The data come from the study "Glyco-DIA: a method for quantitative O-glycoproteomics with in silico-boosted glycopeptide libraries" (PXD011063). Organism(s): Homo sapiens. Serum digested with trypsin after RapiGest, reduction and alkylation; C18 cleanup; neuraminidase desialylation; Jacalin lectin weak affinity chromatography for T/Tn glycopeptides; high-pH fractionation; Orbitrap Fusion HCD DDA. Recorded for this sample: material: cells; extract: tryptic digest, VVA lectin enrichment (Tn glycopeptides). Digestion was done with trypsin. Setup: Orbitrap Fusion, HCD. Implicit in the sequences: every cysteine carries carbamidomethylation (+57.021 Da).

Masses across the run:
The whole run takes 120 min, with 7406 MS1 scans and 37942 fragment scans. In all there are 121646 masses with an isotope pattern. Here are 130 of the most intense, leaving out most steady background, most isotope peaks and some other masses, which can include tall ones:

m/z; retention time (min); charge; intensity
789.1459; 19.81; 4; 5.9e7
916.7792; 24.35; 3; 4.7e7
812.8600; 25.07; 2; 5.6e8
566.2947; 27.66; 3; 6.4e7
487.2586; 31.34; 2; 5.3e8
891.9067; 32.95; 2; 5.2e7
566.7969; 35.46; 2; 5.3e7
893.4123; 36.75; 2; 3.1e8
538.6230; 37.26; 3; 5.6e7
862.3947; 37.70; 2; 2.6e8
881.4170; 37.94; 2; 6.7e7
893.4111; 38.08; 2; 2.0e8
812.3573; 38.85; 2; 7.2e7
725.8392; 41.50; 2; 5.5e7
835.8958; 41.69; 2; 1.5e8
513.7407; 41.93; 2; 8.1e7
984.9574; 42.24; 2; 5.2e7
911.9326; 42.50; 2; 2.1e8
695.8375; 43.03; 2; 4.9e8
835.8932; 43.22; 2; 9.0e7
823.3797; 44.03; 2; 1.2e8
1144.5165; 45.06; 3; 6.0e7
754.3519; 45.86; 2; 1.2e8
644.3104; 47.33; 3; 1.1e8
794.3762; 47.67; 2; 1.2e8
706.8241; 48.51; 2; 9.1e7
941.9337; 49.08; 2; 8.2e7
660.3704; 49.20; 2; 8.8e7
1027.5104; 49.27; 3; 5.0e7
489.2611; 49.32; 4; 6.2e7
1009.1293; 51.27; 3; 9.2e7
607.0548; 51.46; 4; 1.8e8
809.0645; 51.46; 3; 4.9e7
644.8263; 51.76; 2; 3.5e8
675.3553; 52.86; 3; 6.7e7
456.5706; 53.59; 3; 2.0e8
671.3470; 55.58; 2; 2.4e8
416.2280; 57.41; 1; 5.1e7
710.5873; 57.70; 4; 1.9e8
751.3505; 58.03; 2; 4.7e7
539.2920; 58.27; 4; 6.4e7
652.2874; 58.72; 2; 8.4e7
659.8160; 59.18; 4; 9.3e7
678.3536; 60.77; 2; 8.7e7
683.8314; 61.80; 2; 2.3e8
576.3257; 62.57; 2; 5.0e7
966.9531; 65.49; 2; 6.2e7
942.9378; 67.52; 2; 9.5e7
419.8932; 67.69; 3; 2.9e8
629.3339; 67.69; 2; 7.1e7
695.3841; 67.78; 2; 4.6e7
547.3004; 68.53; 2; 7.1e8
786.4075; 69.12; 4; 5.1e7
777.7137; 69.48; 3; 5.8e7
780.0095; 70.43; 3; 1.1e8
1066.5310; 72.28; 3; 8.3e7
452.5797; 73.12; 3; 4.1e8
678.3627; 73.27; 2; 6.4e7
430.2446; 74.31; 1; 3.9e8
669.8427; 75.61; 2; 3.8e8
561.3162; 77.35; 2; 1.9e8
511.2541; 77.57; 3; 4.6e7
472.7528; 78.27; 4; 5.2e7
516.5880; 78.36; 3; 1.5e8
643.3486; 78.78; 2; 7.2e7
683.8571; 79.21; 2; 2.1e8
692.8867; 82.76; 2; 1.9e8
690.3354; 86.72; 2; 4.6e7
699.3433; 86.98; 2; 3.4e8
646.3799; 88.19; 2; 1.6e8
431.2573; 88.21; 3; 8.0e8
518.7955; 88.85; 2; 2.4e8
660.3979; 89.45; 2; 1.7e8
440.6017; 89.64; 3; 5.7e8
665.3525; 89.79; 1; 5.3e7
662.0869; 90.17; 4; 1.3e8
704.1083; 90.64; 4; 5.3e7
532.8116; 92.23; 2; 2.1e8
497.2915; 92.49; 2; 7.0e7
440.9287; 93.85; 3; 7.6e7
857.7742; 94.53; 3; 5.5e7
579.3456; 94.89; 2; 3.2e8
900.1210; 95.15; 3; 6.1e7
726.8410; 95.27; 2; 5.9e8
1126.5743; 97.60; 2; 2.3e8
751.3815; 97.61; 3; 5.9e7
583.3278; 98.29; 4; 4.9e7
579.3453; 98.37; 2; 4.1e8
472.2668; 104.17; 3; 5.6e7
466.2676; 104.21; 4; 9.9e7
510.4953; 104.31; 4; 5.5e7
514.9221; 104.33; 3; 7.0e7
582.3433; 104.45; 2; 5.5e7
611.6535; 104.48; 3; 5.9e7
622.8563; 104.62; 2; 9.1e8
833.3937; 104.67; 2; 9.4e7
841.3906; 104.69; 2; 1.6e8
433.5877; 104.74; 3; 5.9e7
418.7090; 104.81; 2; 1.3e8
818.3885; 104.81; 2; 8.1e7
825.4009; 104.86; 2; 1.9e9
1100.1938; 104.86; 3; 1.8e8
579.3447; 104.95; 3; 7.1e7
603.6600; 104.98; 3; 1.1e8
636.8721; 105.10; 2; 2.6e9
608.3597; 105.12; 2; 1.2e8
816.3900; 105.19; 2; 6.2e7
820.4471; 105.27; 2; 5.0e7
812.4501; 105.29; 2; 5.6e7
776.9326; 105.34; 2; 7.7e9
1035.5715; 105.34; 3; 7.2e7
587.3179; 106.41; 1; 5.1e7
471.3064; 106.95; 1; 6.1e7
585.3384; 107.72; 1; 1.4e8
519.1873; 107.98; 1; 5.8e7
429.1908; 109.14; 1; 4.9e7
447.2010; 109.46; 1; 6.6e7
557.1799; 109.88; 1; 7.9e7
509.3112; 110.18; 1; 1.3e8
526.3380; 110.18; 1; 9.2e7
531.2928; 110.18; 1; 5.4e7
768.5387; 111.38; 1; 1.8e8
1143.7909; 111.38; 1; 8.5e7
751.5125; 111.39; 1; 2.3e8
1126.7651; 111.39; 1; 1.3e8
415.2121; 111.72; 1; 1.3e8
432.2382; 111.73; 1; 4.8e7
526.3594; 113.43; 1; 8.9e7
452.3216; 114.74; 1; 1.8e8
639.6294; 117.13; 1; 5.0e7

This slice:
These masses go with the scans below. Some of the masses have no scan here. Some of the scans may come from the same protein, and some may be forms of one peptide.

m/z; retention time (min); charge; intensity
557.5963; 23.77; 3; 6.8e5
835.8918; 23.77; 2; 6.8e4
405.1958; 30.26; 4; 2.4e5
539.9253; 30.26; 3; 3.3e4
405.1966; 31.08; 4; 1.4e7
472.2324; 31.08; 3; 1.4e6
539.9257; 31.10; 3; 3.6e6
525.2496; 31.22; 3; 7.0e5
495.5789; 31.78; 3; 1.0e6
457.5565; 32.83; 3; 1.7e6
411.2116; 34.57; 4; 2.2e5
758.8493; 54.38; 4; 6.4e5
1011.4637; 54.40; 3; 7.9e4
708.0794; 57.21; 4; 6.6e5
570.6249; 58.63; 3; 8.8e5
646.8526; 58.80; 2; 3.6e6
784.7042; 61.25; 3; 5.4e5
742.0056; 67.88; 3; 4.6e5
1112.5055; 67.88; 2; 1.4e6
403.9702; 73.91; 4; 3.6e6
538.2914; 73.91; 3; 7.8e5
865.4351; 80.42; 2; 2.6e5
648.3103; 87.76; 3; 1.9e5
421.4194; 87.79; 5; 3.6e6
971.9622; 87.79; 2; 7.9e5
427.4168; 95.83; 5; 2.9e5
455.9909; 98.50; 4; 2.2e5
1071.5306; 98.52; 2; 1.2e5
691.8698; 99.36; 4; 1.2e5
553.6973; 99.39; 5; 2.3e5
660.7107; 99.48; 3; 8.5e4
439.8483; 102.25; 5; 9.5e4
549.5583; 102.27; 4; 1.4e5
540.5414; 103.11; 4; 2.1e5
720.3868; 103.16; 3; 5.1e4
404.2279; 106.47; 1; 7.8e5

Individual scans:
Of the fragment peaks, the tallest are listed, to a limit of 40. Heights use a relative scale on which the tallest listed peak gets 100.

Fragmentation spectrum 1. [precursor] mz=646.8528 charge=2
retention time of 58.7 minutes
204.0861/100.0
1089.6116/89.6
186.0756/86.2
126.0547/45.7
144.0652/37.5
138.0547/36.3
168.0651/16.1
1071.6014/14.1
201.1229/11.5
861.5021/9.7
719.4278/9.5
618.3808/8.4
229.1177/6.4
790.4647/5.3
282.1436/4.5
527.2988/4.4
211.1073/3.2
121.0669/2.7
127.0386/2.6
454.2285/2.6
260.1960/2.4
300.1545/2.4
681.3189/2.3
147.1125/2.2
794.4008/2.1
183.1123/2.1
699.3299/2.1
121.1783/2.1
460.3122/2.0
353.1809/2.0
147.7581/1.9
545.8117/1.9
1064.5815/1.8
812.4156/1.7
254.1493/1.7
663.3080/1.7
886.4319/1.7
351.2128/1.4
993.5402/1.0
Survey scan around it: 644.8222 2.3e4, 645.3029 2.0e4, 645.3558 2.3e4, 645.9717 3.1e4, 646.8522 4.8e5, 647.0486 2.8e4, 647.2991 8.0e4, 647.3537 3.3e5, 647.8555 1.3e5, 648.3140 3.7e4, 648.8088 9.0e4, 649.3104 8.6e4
Interpretation: EVAATGTSILK with O-linked sugar of composition HexNAc1 (+203.079 Da) (unlocalised)
Match confidence: 0.90
Alternative assignments: -
Peak annotations:
oxonium HexNAc fragment: 138.0547
oxonium HexNAc fragment: 144.0652
y1: 147.1125
oxonium HexNAc-2H2O: 168.0651
oxonium HexNAc-H2O: 186.0756
a2: 201.1229
oxonium HexNAc: 204.0861
b2-H2O: 211.1073
b2: 229.1177
y2: 260.1960
b3-H2O: 282.1436
b3: 300.1545
y7-H2O++: 351.2128
b4-H2O: 353.1809
b5-H2O: 454.2285
y4: 460.3122
y6: 618.3808
b8-H2O: 699.3299
y7: 719.4278
y8: 790.4647
b9-H2O: 812.4156
y9: 861.5021
Y0: 1089.6116

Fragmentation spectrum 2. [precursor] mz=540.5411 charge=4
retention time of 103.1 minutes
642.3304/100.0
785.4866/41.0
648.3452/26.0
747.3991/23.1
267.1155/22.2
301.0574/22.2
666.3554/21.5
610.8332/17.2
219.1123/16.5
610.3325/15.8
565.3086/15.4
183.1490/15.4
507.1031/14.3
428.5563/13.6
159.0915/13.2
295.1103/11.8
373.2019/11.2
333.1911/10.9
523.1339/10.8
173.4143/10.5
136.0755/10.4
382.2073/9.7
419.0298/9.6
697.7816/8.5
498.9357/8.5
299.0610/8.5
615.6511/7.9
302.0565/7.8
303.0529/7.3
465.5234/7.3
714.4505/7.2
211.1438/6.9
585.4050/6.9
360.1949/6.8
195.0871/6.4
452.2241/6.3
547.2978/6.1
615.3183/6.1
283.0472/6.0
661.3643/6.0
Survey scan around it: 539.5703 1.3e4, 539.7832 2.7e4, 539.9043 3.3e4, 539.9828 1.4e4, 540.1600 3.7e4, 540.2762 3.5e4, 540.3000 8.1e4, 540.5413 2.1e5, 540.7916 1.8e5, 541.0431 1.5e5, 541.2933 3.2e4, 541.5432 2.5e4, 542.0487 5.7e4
Interpretation: GHGLSITPLPAGHM[+15.9949]IGGTIWK
Match confidence: 0.90
Alternative assignments: -
Peak annotations:
W immonium: 159.0915
int PL-CO: 183.1490
b2: 195.0871
int PL: 211.1438
y2: 333.1911
b8-H2O++: 373.2019
b8++: 382.2073
y12+++: 428.5563
b5: 452.2241
b6-H2O: 547.2978
b6: 565.3086
y12-CH4SO++: 610.3325
b13-H2O++: 610.8332
y12++: 642.3304
b7-H2O: 648.3452
y6: 661.3643
b7: 666.3554
y14++: 747.3991

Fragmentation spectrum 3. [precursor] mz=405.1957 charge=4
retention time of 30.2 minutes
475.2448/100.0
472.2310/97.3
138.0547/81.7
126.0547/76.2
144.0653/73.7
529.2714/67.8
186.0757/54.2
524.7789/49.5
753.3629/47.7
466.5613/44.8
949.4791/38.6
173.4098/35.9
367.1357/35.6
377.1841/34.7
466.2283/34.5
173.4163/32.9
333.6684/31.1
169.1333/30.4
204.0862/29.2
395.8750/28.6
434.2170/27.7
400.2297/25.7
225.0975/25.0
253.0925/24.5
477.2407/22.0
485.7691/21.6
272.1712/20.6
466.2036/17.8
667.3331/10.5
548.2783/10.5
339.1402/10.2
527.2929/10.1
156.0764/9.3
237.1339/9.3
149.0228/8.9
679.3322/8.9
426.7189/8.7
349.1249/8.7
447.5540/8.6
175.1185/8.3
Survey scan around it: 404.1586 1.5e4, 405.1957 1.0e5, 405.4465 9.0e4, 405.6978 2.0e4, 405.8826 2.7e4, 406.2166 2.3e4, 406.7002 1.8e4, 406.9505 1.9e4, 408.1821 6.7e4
Interpretation: GGDHVPVS[+203.0794]HEQPR
Match confidence: 0.90
Alternative assignments: -
Peak annotations:
oxonium HexNAc fragment: 138.0547
oxonium HexNAc fragment: 144.0653
y1: 175.1185
oxonium HexNAc-H2O: 186.0757
oxonium HexNAc: 204.0862
int SH: 225.0975
int HV: 237.1339
int DH: 253.0925
y2: 272.1712
y5++: 333.6684
a4: 339.1402
b4-H2O: 349.1249
b4: 367.1357
y6++: 377.1841
y10+++: 395.8750
y3: 400.2297
y7++: 426.7189
y11+++: 434.2170
b5: 466.2036
Y0+++: 472.2310
y8++: 475.2448
y9++: 524.7789
y4: 529.2714
y12++: 679.3322
y6: 753.3629
y8: 949.4791

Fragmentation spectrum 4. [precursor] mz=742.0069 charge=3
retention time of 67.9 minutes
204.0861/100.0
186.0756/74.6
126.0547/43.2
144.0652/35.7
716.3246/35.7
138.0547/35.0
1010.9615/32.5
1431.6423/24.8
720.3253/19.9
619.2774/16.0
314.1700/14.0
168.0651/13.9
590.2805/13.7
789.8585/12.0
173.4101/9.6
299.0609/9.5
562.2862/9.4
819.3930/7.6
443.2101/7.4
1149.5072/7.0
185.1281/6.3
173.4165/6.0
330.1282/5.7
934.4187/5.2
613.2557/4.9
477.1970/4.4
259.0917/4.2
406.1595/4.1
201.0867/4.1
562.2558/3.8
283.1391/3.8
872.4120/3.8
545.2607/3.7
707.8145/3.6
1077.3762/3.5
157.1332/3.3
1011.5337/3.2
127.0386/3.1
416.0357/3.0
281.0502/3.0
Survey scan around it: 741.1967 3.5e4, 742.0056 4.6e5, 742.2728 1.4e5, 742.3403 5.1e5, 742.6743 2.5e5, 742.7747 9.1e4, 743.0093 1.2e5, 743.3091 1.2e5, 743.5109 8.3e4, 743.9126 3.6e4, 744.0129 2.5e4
Interpretation: LAEEFPGQSQDVTGGSQDR with O-linked sugar of composition HexNAc1 (+203.079 Da); the site is not settled
Match confidence: 0.90
Alternative assignments: -
Peak annotations:
oxonium HexNAc fragment: 138.0547
oxonium HexNAc fragment: 144.0652
a2: 157.1332
oxonium HexNAc-2H2O: 168.0651
b2: 185.1281
oxonium HexNAc-H2O: 186.0756
int AE: 201.0867
oxonium HexNAc: 204.0861
int EE: 259.0917
int PGQ: 283.1391
b3: 314.1700
int AEE: 330.1282
int EEF: 406.1595
b4: 443.2101
int AEEF: 477.1970
y5: 562.2558
a5: 562.2862
b5: 590.2805
int PGQSQD: 613.2557
y6: 619.2774
y14-NH3++: 707.8145
y14++: 716.3246
y7: 720.3253
y15++: 789.8585
y8: 819.3930
b8: 872.4120
y9: 934.4187
Y0++: 1010.9615
y11: 1149.5072
y14: 1431.6423

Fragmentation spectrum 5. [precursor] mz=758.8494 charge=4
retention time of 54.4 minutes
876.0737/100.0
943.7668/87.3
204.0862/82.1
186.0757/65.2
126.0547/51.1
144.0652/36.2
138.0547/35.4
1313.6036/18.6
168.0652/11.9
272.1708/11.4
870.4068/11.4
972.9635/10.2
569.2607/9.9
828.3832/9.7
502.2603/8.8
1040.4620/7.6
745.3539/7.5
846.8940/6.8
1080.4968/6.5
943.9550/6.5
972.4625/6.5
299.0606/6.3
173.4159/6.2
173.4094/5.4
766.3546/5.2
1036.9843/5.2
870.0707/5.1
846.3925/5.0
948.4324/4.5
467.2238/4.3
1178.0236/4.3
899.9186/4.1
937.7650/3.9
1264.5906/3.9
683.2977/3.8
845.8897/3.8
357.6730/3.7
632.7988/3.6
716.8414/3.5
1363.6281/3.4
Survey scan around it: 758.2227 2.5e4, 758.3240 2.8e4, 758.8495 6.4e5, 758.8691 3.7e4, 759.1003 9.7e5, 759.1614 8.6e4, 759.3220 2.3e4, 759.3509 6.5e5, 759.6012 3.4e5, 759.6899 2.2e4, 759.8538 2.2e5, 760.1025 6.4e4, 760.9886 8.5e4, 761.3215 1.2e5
Interpretation: SLEHSEGPVGRDPAGPPDGGPDTEPR, carrying O-linked sugar of composition HexNAc2 (+406.159 Da) at an undetermined site
Match confidence: 0.90
Alternative assignments: -
Peak annotations:
oxonium HexNAc fragment: 138.0547
oxonium HexNAc fragment: 144.0652
oxonium HexNAc-2H2O: 168.0652
oxonium HexNAc-H2O: 186.0757
oxonium HexNAc: 204.0862
y2: 272.1708
y6++: 357.6730
b4: 467.2238
y4: 502.2603
y11++: 569.2607
b12++: 632.7988
b6: 683.2977
b14++: 716.8414
b15++: 745.3539
y23+++: 766.3546
y8: 828.3832
y17++: 845.8897
y17++ iso1: 846.3925
y17++ iso2: 846.8940
Y0+++: 876.0737
b18++: 899.9186
Y1+++: 943.7668
y19++: 943.9550
b20-NH3++: 948.4324
y20++: 972.4625
y20++ iso1: 972.9635
y21++: 1036.9843
y10: 1040.4620
y22++: 1080.4968
b24++: 1178.0236
b12: 1264.5906
Y0++: 1313.6036

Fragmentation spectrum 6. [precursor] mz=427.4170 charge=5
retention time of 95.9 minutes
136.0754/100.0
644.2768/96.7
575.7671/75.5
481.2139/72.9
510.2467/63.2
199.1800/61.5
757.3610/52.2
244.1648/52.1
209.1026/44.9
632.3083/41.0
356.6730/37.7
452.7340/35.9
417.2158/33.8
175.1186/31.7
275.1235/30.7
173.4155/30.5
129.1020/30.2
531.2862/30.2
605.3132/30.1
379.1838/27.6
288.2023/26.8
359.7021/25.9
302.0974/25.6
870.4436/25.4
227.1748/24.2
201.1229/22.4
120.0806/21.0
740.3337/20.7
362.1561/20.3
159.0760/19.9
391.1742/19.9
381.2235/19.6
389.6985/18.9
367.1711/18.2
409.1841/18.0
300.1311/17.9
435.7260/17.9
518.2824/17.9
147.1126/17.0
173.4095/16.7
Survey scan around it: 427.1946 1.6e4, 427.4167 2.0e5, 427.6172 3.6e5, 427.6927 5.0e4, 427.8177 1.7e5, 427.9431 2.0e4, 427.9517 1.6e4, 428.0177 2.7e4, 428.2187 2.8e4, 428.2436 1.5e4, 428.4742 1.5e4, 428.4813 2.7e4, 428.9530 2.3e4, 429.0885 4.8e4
Interpretation: HATGNYIIIMDADLSHHPK
Match confidence: 0.99
Alternative assignments: -
Peak annotations:
y1-H2O: 129.1020
Y immonium: 136.0754
y1: 147.1126
int TG: 159.0760
int II-CO: 199.1800
int LS: 201.1229
b2: 209.1026
int II: 227.1748
y2: 244.1648
int HH: 275.1235
int DAD: 302.0974
y6++: 359.7021
int SHH: 362.1561
b4: 367.1711
b7++: 379.1838
y3: 381.2235
y7++: 417.2158
b8++: 435.7260
y8++: 452.7340
b5: 481.2139
y9++: 510.2467
y4: 518.2824
y10++: 575.7671
y5: 605.3132
y11++: 632.3083
b6: 644.2768
b7-NH3: 740.3337
b7: 757.3610
b8: 870.4436

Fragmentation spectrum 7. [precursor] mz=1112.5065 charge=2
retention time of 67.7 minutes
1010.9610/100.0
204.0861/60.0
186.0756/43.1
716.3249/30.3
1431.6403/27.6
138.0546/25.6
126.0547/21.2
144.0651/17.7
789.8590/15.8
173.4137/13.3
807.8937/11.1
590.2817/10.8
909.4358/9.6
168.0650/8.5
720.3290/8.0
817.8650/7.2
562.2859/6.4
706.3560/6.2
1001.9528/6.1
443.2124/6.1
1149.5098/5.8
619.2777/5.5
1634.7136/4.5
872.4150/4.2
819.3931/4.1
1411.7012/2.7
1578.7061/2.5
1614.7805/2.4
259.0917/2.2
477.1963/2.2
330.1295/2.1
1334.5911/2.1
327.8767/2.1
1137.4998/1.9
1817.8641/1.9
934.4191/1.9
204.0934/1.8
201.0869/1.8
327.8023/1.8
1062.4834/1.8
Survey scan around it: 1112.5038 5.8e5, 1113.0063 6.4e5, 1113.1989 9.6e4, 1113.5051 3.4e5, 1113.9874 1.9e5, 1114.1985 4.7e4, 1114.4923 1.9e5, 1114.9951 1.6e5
Interpretation: LAEEFPGQSQDVTGGSQDR with O-linked sugar of composition HexNAc1 (+203.079 Da) (unlocalised)
Match confidence: 0.90
Alternative assignments: -
Peak annotations:
oxonium HexNAc fragment: 138.0546
oxonium HexNAc fragment: 144.0651
oxonium HexNAc-2H2O: 168.0650
oxonium HexNAc-H2O: 186.0756
int AE: 201.0869
oxonium HexNAc: 204.0861
int EE: 259.0917
int AEE: 330.1295
b4: 443.2124
int AEEF: 477.1963
a5: 562.2859
b5: 590.2817
y6: 619.2777
y14++: 716.3249
y7: 720.3290
y15++: 789.8590
y8: 819.3931
b8: 872.4150
y9: 934.4191
Y0++: 1010.9610
y10: 1062.4834
y11: 1149.5098
y13: 1334.5911
y14: 1431.6403
y15: 1578.7061

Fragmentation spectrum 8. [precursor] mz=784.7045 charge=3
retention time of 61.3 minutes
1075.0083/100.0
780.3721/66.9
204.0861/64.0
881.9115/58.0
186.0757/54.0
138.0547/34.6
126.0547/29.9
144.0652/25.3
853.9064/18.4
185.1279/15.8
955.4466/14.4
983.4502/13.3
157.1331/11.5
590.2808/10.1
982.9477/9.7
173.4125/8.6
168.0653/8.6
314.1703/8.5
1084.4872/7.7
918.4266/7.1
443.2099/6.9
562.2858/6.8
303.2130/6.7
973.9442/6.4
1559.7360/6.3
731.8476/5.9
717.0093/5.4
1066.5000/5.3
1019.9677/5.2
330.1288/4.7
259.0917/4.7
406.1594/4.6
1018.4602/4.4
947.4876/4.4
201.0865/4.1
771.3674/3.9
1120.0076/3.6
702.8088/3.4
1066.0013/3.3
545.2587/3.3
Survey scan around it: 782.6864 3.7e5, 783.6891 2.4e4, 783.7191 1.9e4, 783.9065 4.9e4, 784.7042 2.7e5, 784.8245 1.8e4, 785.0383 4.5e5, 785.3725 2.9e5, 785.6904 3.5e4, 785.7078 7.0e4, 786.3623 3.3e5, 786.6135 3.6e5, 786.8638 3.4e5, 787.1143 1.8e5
Interpretation: LAEEFPGQSQDVTGGSQDRK, carrying O-linked sugar of composition HexNAc1 (+203.079 Da) at an undetermined site
Match confidence: 0.90
Alternative assignments: -
Peak annotations:
oxonium HexNAc fragment: 138.0547
oxonium HexNAc fragment: 144.0652
a2: 157.1331
oxonium HexNAc-2H2O: 168.0653
b2: 185.1279
oxonium HexNAc-H2O: 186.0757
int AE: 201.0865
oxonium HexNAc: 204.0861
int EE: 259.0917
y2: 303.2130
b3: 314.1703
int AEE: 330.1288
int EEF: 406.1594
b4: 443.2099
a5: 562.2858
b5: 590.2808
Y0+++: 717.0093
y14++: 731.8476
y15-H2O++: 771.3674
y15++: 780.3721
y16++: 853.9064
y17++: 918.4266
y9: 947.4876
y18-H2O++: 973.9442
y18++: 982.9477
y18++ iso1: 983.4502
y19++: 1018.4602
Y0++: 1075.0083
y15: 1559.7360

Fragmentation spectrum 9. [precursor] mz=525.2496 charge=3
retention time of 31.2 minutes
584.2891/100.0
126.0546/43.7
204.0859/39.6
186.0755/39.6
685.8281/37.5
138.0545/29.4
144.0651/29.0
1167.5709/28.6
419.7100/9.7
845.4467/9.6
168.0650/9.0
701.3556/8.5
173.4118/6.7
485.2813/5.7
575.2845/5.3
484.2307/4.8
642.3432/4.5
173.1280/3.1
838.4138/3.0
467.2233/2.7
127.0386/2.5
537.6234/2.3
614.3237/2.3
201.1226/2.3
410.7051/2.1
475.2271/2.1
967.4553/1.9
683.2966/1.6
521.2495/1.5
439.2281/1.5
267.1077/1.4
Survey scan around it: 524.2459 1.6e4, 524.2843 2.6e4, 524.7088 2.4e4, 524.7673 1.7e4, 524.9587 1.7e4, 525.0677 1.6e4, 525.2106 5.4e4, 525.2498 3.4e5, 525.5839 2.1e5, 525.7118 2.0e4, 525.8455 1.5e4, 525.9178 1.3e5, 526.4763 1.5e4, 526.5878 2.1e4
Interpretation: SLEHSEGPVGR with O-linked sugar of composition HexNAc2 (+406.159 Da); the site is not settled
Match confidence: 0.90
Alternative assignments: -
Peak annotations:
oxonium HexNAc fragment: 138.0545
oxonium HexNAc fragment: 144.0651
oxonium HexNAc-2H2O: 168.0650
a2: 173.1280
oxonium HexNAc-H2O: 186.0755
b2: 201.1226
oxonium HexNAc: 204.0859
int EH: 267.1077
y8-H2O++: 410.7051
y8++: 419.7100
a4: 439.2281
b4: 467.2233
y9-H2O++: 475.2271
y9++: 484.2307
y5: 485.2813
Y0++: 584.2891
y6: 614.3237
b6: 683.2966
Y1++: 685.8281
y7: 701.3556
y8: 838.4138
y9: 967.4553
Y0: 1167.5709

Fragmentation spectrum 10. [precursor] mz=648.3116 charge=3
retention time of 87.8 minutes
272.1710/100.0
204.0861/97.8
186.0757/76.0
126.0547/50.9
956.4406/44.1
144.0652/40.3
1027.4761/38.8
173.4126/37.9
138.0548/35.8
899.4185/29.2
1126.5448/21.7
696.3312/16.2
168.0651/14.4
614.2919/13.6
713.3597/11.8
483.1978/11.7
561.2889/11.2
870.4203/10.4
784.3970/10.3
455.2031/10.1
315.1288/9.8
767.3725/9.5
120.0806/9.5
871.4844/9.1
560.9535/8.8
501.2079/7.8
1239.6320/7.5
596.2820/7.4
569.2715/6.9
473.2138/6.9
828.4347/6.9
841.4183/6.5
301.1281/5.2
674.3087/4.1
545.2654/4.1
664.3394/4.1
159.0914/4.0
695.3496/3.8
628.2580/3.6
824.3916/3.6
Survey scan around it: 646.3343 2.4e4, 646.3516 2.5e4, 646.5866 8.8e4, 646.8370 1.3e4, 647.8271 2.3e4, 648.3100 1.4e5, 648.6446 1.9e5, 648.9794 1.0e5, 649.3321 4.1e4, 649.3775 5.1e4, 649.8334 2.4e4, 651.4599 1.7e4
Interpretation: EANWLVAGPGAET[+203.0794]GDPR
Match confidence: 0.90
Alternative assignments: -
Peak annotations:
oxonium HexNAc fragment: 138.0548
oxonium HexNAc fragment: 144.0652
W immonium: 159.0914
oxonium HexNAc-2H2O: 168.0651
oxonium HexNAc-H2O: 186.0757
oxonium HexNAc: 204.0861
y2: 272.1710
int NW: 301.1281
b3: 315.1288
a4: 473.2138
b4-H2O: 483.1978
b4: 501.2079
y5: 545.2654
b5-H2O: 596.2820
b5: 614.2919
y6: 674.3087
b6-H2O: 695.3496
b6-NH3: 696.3312
b6: 713.3597
b7-NH3: 767.3725
b7: 784.3970
b8-NH3: 824.3916
b8: 841.4183
Y0++: 870.4203
y9: 899.4185
y10: 956.4406
y11: 1027.4761
y12: 1126.5448
y13: 1239.6320

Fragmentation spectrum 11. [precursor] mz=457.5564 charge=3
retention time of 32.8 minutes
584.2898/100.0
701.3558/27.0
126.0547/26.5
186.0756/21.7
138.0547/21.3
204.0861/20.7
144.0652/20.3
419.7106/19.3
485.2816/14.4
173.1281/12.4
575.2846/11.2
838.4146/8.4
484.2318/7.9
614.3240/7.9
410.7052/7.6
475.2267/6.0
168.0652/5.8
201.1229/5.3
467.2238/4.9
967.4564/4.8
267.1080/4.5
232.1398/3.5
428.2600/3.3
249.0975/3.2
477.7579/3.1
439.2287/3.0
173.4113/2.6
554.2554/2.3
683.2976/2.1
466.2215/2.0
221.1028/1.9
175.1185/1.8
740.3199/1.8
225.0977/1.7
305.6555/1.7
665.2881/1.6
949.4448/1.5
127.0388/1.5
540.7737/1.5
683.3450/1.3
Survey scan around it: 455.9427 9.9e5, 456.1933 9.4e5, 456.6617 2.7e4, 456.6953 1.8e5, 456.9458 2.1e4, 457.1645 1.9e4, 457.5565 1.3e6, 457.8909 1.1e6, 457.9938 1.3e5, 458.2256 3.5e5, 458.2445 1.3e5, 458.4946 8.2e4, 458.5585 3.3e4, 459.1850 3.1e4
Interpretation: SLEHSEGPVGR plus O-linked sugar of composition HexNAc1 (+203.079 Da), site not determined
Match confidence: 0.90
Alternative assignments: -
Peak annotations:
oxonium HexNAc fragment: 138.0547
oxonium HexNAc fragment: 144.0652
oxonium HexNAc-2H2O: 168.0652
a2: 173.1281
y1: 175.1185
oxonium HexNAc-H2O: 186.0756
b2: 201.1229
oxonium HexNAc: 204.0861
int HS: 225.0977
y2: 232.1398
int EH-H2O: 249.0975
int EH: 267.1080
y8-H2O++: 410.7052
y8++: 419.7106
y4: 428.2600
a4: 439.2287
b4: 467.2238
y9-H2O++: 475.2267
y9++: 484.2318
y5: 485.2816
y10++: 540.7737
b5: 554.2554
Y0++: 584.2898
y6: 614.3240
b6-H2O: 665.2881
b6: 683.2976
y7-H2O: 683.3450
y7: 701.3558
b7: 740.3199
y8: 838.4146
y9-H2O: 949.4448
y9: 967.4564

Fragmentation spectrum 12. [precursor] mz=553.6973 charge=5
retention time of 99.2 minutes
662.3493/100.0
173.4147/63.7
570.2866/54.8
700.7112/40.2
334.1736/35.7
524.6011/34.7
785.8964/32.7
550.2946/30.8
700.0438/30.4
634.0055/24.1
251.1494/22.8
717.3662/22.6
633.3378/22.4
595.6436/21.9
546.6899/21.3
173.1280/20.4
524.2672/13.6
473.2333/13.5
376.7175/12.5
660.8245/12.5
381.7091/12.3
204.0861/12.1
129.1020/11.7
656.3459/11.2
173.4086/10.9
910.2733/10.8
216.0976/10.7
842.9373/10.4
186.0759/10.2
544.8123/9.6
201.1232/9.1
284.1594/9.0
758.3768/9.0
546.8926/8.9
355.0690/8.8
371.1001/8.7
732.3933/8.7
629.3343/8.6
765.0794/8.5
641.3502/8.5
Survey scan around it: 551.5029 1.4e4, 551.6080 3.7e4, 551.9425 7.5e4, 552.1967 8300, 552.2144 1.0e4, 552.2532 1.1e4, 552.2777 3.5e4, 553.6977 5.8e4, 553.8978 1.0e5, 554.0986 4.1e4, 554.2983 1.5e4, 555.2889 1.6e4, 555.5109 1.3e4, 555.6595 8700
Interpretation: NTKEPPLSLTIHLTSPVVREEM[+15.9949]EK
Match confidence: 0.90
Alternative assignments: -
Peak annotations:
y1-H2O: 129.1020
int LS-CO: 173.1280
int LS: 201.1232
b2: 216.0976
int IH: 251.1494
int SPV: 284.1594
b6++: 334.1736
b7-H2O++: 381.7091
b4: 473.2333
y13+++: 524.2672
precursor-NH3^5: 550.2946
b5: 570.2866
y15+++: 595.6436
y16+++: 633.3378
y11++: 660.8245
y17+++: 662.3493
y18+++: 700.0438
y12++: 717.3662
y19+++: 732.3933
y13++: 785.8964

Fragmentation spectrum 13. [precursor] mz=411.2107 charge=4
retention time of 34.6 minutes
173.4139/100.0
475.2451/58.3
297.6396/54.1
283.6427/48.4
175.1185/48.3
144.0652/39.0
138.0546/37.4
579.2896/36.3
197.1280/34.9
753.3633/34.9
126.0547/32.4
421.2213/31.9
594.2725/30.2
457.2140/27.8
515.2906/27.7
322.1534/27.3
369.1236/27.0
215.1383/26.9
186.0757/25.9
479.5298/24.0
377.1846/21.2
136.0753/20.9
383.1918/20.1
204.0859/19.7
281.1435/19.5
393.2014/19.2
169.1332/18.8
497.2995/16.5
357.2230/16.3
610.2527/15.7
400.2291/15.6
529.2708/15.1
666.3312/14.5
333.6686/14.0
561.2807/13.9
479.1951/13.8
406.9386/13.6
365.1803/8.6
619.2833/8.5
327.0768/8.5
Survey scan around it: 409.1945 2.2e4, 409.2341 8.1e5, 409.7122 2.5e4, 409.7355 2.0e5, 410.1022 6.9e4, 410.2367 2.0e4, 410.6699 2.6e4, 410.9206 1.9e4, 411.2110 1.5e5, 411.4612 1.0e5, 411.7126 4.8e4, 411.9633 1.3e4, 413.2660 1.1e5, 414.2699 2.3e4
Interpretation: ARGGDHVPVSHEQPR
Match confidence: 0.99
Alternative assignments: -
Peak annotations:
y1: 175.1185
b6++: 297.6396
y5++: 333.6686
y6++: 377.1846
y3: 400.2291
int PVSH: 421.2213
b5: 457.2140
y8++: 475.2451
y4: 529.2708
b6: 594.2725
y5: 666.3312
y6: 753.3633

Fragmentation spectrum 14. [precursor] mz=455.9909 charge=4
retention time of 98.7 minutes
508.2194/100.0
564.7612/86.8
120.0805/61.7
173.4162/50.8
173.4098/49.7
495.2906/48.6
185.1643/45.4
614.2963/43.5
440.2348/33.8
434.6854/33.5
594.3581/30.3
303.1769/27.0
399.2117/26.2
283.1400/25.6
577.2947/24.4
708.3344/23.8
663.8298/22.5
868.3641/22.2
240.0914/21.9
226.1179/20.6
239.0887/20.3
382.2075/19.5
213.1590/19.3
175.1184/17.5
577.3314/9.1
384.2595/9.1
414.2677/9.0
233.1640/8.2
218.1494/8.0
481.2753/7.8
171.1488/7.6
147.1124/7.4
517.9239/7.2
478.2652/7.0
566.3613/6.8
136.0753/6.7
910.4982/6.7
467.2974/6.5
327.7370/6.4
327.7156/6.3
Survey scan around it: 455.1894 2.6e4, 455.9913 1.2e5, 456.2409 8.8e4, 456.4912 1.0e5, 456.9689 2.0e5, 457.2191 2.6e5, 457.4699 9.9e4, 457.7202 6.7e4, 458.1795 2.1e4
Interpretation: IVGPQVVIFCMHHQR
Match confidence: 0.99
Alternative assignments: -
Peak annotations:
F immonium: 120.0805
y1: 175.1184
a2: 185.1643
b2: 213.1590
int PQ: 226.1179
int GPQ: 283.1400
y2: 303.1769
int VGPQ: 382.2075
y6++: 434.6854
y3: 440.2348
a5: 467.2974
b5-NH3: 478.2652
b5: 495.2906
y7++: 508.2194
y12+++: 517.9239
y8++: 564.7612
a6: 566.3613
y4: 577.2947
b6-NH3: 577.3314
b6: 594.3581
y9++: 614.2963
y10++: 663.8298
y5: 708.3344
y6: 868.3641

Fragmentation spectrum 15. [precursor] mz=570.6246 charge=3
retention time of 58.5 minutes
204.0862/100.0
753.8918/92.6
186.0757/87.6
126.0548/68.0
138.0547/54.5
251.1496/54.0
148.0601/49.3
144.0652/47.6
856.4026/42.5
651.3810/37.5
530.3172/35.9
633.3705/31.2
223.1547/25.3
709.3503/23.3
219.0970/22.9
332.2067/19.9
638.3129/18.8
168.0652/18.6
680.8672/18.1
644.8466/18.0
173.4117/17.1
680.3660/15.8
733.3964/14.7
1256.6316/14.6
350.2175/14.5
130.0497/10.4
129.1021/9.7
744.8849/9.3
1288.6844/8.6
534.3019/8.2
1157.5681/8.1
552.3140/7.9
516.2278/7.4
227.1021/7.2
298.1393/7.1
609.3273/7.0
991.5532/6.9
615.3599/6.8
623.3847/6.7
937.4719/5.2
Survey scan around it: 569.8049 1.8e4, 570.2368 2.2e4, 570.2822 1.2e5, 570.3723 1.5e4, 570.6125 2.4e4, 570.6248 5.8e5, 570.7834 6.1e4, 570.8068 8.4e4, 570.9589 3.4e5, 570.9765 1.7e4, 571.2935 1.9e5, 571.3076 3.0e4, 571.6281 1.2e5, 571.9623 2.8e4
Interpretation: unidentified

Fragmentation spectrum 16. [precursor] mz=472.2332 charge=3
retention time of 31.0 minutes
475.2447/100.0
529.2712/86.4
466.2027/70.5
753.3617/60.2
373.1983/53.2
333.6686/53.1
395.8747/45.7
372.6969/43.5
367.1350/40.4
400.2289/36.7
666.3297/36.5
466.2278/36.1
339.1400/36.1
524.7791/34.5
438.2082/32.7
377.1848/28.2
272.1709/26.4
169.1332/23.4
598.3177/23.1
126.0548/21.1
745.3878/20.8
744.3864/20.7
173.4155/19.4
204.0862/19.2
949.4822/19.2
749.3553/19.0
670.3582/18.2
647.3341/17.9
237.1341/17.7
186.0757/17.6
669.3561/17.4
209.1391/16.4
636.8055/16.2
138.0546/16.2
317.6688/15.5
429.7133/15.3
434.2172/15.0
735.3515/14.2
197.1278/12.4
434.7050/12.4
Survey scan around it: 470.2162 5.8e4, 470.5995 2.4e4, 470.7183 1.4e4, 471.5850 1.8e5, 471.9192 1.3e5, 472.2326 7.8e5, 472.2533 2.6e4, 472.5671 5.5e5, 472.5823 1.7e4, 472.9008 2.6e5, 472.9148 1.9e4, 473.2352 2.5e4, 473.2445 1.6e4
Against scan 13, the neutral mass is about 227.14 Da lighter. Recurring here: scan 13's y3, y4, y5, y5++, y6, y6++ and y8++. Shifted by that mass: that scan's b6 to 367.1350 (b4 here).
Interpretation: GGDHVPVSHEQPR
Match confidence: 0.99
Alternative assignments: -
Peak annotations:
int VP-CO: 169.1332
int VP: 197.1278
int HV-CO: 209.1391
int HV: 237.1341
y2: 272.1709
y5++: 333.6686
a4: 339.1400
b4: 367.1350
y6++: 377.1848
y10+++: 395.8747
y3: 400.2289
y11+++: 434.2172
b9-H2O++: 434.7050
a5: 438.2082
b5: 466.2027
precursor-H2O+++: 466.2278
y8++: 475.2447
y9++: 524.7791
y4: 529.2712
y5: 666.3297
y6-H2O: 735.3515
b8: 749.3553
y6: 753.3617
y8: 949.4822
Probable second peptide in the scan: KTEAPAAPAAQETK, charge 3, m/z 471.58; its peaks: b6 598.3177, y6 647.3341, b7 669.3561, y7 744.3864

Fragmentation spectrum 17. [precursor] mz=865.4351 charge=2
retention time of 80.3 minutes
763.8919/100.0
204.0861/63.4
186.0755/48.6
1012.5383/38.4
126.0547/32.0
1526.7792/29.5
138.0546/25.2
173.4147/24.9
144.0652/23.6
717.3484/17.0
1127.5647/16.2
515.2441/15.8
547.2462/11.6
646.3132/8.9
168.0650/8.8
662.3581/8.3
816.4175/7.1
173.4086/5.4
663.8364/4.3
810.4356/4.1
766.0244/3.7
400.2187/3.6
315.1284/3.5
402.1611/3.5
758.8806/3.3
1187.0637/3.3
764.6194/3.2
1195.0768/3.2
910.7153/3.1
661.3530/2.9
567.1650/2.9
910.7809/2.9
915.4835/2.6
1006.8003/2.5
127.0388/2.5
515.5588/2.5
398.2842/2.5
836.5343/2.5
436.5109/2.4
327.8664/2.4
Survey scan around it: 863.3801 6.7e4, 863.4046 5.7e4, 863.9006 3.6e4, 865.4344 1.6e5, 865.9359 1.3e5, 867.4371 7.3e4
Interpretation: LS[+203.0794]AQDPVVAVAEDGR
Match confidence: 0.90
Alternative assignments: -
Peak annotations:
oxonium HexNAc fragment: 138.0546
oxonium HexNAc fragment: 144.0652
oxonium HexNAc-2H2O: 168.0650
oxonium HexNAc-H2O: 186.0755
oxonium HexNAc: 204.0861
int AQD: 315.1284
b4: 400.2187
int SAQD: 402.1611
b5: 515.2441
y5: 547.2462
y6: 646.3132
y13++: 663.8364
y7: 717.3484
Y0++: 763.8919
b8: 810.4356
y8: 816.4175
y9: 915.4835
y10: 1012.5383
y11: 1127.5647
Y0: 1526.7792

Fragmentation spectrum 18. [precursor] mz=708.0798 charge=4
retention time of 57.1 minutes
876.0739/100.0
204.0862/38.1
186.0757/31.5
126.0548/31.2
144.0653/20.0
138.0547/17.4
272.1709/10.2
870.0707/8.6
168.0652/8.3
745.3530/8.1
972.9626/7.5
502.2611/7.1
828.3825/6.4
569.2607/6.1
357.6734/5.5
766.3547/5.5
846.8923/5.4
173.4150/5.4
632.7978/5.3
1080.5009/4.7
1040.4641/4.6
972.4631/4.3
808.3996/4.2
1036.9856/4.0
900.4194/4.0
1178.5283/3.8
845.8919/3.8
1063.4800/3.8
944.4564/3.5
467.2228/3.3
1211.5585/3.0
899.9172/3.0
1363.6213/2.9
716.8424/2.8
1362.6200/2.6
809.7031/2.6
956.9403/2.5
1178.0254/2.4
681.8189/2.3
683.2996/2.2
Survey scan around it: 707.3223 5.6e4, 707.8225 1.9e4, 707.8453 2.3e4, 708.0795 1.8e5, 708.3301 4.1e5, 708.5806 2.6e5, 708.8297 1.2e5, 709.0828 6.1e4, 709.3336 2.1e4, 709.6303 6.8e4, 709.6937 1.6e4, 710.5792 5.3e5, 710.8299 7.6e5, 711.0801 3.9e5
Interpretation: SLEHSEGPVGRDPAGPPDGGPDTEPR with O-linked sugar of composition HexNAc1 (+203.079 Da); the site is not settled
Match confidence: 0.90
Alternative assignments: -
Peak annotations:
oxonium HexNAc fragment: 138.0547
oxonium HexNAc fragment: 144.0653
oxonium HexNAc-2H2O: 168.0652
oxonium HexNAc-H2O: 186.0757
oxonium HexNAc: 204.0862
y2: 272.1709
y6++: 357.6734
b4: 467.2228
y4: 502.2611
y11++: 569.2607
b12++: 632.7978
y14++: 681.8189
b6: 683.2996
b14++: 716.8424
b15++: 745.3530
y23+++: 766.3547
y8: 828.3825
y17++: 845.8919
Y0+++: 876.0739
b18++: 899.9172
b18++ iso1: 900.4194
b20++: 956.9403
y20++: 972.4631
y20++ iso1: 972.9626
y21++: 1036.9856
y10: 1040.4641
y22++: 1080.5009
b24++: 1178.0254
b24++ iso1: 1178.5283
y14: 1362.6200
y14 iso1: 1363.6213

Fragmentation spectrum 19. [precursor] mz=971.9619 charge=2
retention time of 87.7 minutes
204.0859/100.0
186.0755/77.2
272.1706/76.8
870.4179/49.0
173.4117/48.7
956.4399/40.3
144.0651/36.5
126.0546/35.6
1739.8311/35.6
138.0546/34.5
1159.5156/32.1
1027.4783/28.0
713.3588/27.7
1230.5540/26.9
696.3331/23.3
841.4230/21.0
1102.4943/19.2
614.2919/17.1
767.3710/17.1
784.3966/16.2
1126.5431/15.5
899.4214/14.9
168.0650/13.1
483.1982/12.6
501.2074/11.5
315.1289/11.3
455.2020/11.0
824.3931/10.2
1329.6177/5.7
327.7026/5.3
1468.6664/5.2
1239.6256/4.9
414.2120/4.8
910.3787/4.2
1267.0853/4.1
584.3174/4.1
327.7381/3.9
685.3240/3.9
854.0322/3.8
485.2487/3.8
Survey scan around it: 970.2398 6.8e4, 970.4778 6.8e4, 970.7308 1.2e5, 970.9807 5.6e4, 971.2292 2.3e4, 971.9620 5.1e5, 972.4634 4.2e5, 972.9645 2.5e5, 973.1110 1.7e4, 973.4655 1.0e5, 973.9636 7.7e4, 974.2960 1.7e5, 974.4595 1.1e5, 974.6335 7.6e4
Interpretation: EANWLVAGPGAET[+203.0794]GDPR
Match confidence: 0.90
Alternative assignments: -
Peak annotations:
oxonium HexNAc fragment: 138.0546
oxonium HexNAc fragment: 144.0651
oxonium HexNAc-2H2O: 168.0650
oxonium HexNAc-H2O: 186.0755
oxonium HexNAc: 204.0859
y2: 272.1706
b3: 315.1289
int NWL: 414.2120
b4-H2O: 483.1982
int ANWL: 485.2487
b4: 501.2074
b5: 614.2919
b6-NH3: 696.3331
b6: 713.3588
b7-NH3: 767.3710
b7: 784.3966
b8-NH3: 824.3931
b8: 841.4230
Y0++: 870.4179
y9: 899.4214
y10: 956.4399
y11: 1027.4783
y12: 1126.5431
y13: 1239.6256
b15: 1468.6664
Y0: 1739.8311

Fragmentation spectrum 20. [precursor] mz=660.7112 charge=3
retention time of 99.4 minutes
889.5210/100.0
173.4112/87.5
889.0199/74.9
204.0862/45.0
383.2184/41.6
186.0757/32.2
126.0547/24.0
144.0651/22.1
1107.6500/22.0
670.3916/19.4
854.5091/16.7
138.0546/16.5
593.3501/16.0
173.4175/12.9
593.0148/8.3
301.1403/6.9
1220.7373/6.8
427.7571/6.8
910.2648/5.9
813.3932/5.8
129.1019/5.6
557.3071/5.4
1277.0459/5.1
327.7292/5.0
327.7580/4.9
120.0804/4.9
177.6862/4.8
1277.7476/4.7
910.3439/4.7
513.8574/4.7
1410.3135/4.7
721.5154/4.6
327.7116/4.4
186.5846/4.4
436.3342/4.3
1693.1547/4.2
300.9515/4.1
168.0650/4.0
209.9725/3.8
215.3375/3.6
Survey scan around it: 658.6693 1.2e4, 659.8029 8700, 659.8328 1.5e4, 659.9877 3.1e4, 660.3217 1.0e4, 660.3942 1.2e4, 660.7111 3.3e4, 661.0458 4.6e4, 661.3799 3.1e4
Interpretation: no reliable match

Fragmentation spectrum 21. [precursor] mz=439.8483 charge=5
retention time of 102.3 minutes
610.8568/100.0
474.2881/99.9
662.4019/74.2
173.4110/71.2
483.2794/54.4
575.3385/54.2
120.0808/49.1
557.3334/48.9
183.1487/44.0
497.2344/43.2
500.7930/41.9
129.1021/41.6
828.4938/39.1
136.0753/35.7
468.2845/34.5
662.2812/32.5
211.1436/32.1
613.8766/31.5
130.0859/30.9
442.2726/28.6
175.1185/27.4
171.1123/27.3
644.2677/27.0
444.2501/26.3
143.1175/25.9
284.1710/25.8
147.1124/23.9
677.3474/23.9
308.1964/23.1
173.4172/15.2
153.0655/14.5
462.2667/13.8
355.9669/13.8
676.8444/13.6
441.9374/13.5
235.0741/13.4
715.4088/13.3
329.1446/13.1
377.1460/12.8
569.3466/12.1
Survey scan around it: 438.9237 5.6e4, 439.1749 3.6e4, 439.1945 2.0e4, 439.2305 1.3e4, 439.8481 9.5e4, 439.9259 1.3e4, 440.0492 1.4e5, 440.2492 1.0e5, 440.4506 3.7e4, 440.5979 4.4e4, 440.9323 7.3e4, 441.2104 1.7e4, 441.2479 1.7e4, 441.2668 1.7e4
Interpretation: QEAVSM[+15.9949]IPPLLLNVRPHHK
Match confidence: 0.99
Alternative assignments: -
Peak annotations:
y1-H2O: 129.1021
y1-NH3: 130.0859
y1: 147.1124
y2: 284.1710
int IPP: 308.1964
b3: 329.1446
y11+++: 441.9374
y7++: 444.2501
y12+++: 474.2881
b5-H2O: 497.2344
y8++: 500.7930
y9++: 557.3334
y10++: 613.8766
b6-H2O: 644.2677
b6: 662.2812
y11++: 662.4019

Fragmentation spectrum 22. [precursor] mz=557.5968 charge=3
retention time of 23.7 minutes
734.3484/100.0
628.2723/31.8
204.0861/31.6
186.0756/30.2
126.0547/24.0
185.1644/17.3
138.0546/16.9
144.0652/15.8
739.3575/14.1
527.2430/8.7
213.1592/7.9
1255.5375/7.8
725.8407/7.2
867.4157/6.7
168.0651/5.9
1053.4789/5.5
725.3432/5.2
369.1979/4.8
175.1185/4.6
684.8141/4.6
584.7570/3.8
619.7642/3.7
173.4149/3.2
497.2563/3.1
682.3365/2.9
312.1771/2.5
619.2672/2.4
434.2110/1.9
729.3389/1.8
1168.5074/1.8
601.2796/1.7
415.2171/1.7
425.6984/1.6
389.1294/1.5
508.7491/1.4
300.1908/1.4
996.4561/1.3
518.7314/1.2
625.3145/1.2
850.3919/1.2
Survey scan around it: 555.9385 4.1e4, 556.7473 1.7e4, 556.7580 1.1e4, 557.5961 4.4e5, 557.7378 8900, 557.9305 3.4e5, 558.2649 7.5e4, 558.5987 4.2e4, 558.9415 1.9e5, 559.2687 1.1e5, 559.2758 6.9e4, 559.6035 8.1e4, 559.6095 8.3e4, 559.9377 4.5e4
Interpretation: VIS[+203.0794]DGEQGGQQGHR
Match confidence: 0.90
Alternative assignments: -
Peak annotations:
oxonium HexNAc fragment: 138.0546
oxonium HexNAc fragment: 144.0652
oxonium HexNAc-2H2O: 168.0651
y1: 175.1185
a2: 185.1644
oxonium HexNAc-H2O: 186.0756
oxonium HexNAc: 204.0861
b2: 213.1592
b3: 300.1908
y2: 312.1771
y3: 369.1979
int SDGE: 389.1294
b4: 415.2171
y8-NH3++: 425.6984
y8++: 434.2110
y4: 497.2563
y10-NH3++: 518.7314
y10++: 527.2430
y11++: 584.7570
b6: 601.2796
y12-H2O++: 619.2672
y12-NH3++: 619.7642
y5: 625.3145
y12++: 628.2723
y6: 682.3365
y13++: 684.8141
b7: 729.3389
Y0++: 734.3484
y7: 739.3575
y8-NH3: 850.3919
y8: 867.4157
y9: 996.4561
y10: 1053.4789
y11: 1168.5074
y12: 1255.5375

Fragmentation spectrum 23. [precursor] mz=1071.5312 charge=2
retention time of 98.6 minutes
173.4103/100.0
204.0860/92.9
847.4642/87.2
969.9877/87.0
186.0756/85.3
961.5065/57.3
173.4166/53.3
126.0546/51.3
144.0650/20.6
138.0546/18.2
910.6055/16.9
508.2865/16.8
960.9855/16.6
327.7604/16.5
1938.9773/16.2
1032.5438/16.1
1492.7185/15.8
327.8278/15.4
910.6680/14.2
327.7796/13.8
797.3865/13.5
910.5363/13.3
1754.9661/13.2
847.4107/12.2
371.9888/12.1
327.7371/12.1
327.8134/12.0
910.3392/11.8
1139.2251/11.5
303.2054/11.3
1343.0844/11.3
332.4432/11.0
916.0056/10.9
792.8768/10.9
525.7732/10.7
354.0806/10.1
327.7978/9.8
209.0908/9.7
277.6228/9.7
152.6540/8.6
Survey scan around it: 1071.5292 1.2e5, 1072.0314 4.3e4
Interpretation: no reliable match

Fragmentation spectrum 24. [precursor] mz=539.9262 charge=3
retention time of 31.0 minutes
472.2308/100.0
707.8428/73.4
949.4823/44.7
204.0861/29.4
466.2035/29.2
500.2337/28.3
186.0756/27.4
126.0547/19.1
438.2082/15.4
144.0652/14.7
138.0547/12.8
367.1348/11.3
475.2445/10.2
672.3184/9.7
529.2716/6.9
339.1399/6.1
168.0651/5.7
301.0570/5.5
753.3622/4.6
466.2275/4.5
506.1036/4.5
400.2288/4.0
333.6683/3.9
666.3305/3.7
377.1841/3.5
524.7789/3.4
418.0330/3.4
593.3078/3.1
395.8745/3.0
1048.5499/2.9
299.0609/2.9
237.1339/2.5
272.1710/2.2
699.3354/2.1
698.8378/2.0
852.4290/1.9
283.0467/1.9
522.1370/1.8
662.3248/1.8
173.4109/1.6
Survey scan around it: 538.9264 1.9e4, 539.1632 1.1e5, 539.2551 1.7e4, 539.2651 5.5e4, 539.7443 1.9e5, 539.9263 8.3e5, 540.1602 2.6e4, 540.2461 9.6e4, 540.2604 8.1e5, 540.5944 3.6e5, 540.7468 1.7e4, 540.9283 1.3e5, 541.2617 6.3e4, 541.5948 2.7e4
Interpretation: GGDHVPVS[+203.0794]HEQPR
Match confidence: 0.90
Alternative assignments: -
Peak annotations:
oxonium HexNAc fragment: 138.0547
oxonium HexNAc fragment: 144.0652
oxonium HexNAc-2H2O: 168.0651
oxonium HexNAc-H2O: 186.0756
oxonium HexNAc: 204.0861
int HV: 237.1339
y2: 272.1710
y5++: 333.6683
a4: 339.1399
b4: 367.1348
y6++: 377.1841
y10+++: 395.8745
y3: 400.2288
a5: 438.2082
b5: 466.2035
Y0+++: 472.2308
y8++: 475.2445
y9++: 524.7789
y4: 529.2716
y10++: 593.3078
b7: 662.3248
y5: 666.3305
Y0++: 707.8428
y6: 753.3622
y7: 852.4290
y8: 949.4823
y9: 1048.5499

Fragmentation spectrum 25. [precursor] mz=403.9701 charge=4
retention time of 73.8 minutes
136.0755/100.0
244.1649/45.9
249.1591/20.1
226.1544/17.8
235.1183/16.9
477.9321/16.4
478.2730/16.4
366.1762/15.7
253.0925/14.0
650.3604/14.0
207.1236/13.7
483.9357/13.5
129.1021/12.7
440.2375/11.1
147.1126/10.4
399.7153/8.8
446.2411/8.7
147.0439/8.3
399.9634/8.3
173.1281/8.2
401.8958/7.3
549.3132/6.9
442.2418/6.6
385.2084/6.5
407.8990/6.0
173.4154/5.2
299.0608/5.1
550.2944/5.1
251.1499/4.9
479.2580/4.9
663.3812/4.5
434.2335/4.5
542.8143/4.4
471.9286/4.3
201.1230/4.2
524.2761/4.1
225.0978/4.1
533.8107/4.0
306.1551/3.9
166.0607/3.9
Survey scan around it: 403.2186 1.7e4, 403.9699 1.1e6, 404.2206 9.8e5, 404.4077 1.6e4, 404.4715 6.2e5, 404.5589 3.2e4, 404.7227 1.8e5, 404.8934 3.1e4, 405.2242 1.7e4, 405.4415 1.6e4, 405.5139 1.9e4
Interpretation: YLDHLLAHTAPHPK
Match confidence: 0.99
Alternative assignments: -
Peak annotations:
y1-H2O: 129.1021
Y immonium: 136.0755
y1: 147.1126
int PH-CO: 207.1236
int DH-CO: 225.0978
y2-H2O: 226.1544
int PH: 235.1183
y2: 244.1649
a2: 249.1591
int HL: 251.1499
int DH: 253.0925
int APH: 306.1551
int LDH: 366.1762
y7-H2O++: 385.2084
precursor-NH3++++: 399.7153
precursor-NH3++++ iso1: 399.9634
y11+++: 407.8990
y12+++: 446.2411
y4: 478.2730
int LDHL: 479.2580
y13+++: 483.9357
y10-H2O++: 533.8107
y10++: 542.8143
y5: 549.3132
y6: 650.3604

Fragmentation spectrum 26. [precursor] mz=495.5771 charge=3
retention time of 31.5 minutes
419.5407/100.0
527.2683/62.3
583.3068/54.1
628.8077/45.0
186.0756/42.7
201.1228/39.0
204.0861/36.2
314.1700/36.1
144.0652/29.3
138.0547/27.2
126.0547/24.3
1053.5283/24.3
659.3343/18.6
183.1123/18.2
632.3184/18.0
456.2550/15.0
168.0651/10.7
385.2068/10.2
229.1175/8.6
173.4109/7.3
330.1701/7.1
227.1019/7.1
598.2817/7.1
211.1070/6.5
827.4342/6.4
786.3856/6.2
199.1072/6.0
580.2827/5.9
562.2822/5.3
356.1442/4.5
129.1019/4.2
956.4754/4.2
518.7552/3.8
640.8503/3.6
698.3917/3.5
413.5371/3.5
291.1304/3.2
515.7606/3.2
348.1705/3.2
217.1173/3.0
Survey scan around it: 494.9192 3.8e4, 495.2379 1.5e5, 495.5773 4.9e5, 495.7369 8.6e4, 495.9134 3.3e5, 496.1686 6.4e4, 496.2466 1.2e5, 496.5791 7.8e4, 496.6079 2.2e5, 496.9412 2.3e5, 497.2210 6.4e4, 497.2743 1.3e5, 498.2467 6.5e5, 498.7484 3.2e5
Interpretation: no peptide assigned

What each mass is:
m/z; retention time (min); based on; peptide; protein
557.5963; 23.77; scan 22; VIS[+203.0794]DGEQGGQQGHR; SLC38A10
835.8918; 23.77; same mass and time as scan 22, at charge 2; VIS[+203.0794]DGEQGGQQGHR; SLC38A10
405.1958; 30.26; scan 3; GGDHVPVS[+203.0794]HEQPR; SLC38A10
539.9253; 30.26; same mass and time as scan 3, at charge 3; GGDHVPVS[+203.0794]HEQPR; SLC38A10
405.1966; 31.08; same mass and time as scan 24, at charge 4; GGDHVPVS[+203.0794]HEQPR; SLC38A10
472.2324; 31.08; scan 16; GGDHVPVSHEQPR; SLC38A10
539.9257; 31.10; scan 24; GGDHVPVS[+203.0794]HEQPR; SLC38A10
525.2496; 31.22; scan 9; SLEHSEGPVGR with O-linked sugar of composition HexNAc2 (+406.159 Da); the site is not settled; SLC38A10
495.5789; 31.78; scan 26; not assigned; -
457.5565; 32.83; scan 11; SLEHSEGPVGR with O-linked sugar of composition HexNAc1 (+203.079 Da); the site is not settled; SLC38A10
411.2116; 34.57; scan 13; ARGGDHVPVSHEQPR; SLC38A10
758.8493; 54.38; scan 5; SLEHSEGPVGRDPAGPPDGGPDTEPR, carrying O-linked sugar of composition HexNAc2 (+406.159 Da) at an undetermined site; SLC38A10
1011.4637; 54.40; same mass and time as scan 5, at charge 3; SLEHSEGPVGRDPAGPPDGGPDTEPR with O-linked sugar of composition HexNAc2 (+406.159 Da); the site is not settled; SLC38A10
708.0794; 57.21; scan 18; SLEHSEGPVGRDPAGPPDGGPDTEPR with O-linked sugar of composition HexNAc1 (+203.079 Da) (unlocalised); SLC38A10
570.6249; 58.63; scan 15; not assigned; -
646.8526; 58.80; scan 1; EVAATGTSILK plus O-linked sugar of composition HexNAc1 (+203.079 Da), site not determined; SLC38A10
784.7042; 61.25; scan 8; LAEEFPGQSQDVTGGSQDRK with O-linked sugar of composition HexNAc1 (+203.079 Da) (unlocalised); SLC38A10
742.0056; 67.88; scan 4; LAEEFPGQSQDVTGGSQDR, carrying O-linked sugar of composition HexNAc1 (+203.079 Da) at an undetermined site; SLC38A10
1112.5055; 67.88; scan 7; LAEEFPGQSQDVTGGSQDR with O-linked sugar of composition HexNAc1 (+203.079 Da); the site is not settled; SLC38A10
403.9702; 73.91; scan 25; YLDHLLAHTAPHPK; PHKA1
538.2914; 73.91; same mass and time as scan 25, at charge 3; YLDHLLAHTAPHPK; PHKA1
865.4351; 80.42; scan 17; LS[+203.0794]AQDPVVAVAEDGR; SLC38A10
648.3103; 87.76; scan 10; EANWLVAGPGAET[+203.0794]GDPR; SLC38A10
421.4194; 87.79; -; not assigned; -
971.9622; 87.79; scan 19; EANWLVAGPGAET[+203.0794]GDPR; SLC38A10
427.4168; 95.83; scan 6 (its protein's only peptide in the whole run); HATGNYIIIMDADLSHHPK; DPM1 (rests on one peptide)
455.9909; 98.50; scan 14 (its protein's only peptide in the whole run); IVGPQVVIFCMHHQR; TOPBP1 (rests on one peptide)
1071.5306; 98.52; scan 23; not assigned; -
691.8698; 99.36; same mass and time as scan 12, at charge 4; NTKEPPLSLTIHLTSPVVREEM[+15.9949]EK; ILF3
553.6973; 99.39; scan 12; NTKEPPLSLTIHLTSPVVREEM[+15.9949]EK; ILF3
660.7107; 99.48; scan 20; not assigned; -
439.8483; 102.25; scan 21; QEAVSM[+15.9949]IPPLLLNVRPHHK; NSUN2
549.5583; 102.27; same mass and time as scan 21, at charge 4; QEAVSM[+15.9949]IPPLLLNVRPHHK; NSUN2
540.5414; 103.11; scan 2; GHGLSITPLPAGHM[+15.9949]IGGTIWK; CPSF2
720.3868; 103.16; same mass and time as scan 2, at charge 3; GHGLSITPLPAGHM[+15.9949]IGGTIWK; CPSF2
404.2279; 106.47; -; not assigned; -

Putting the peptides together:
- Scans 1, 3, 4, 5, 7, 8, 9, 10, 11, 13, 16, 17, 18, 19, 22 and 24: 10 peptides of Solute carrier family 38 member 10 (SLC38A10, Q9HBR0). These scans cover residues 428-442, 802-827, 874-893, 898-925, 963-976 and 988-1002 of its 1119 residues.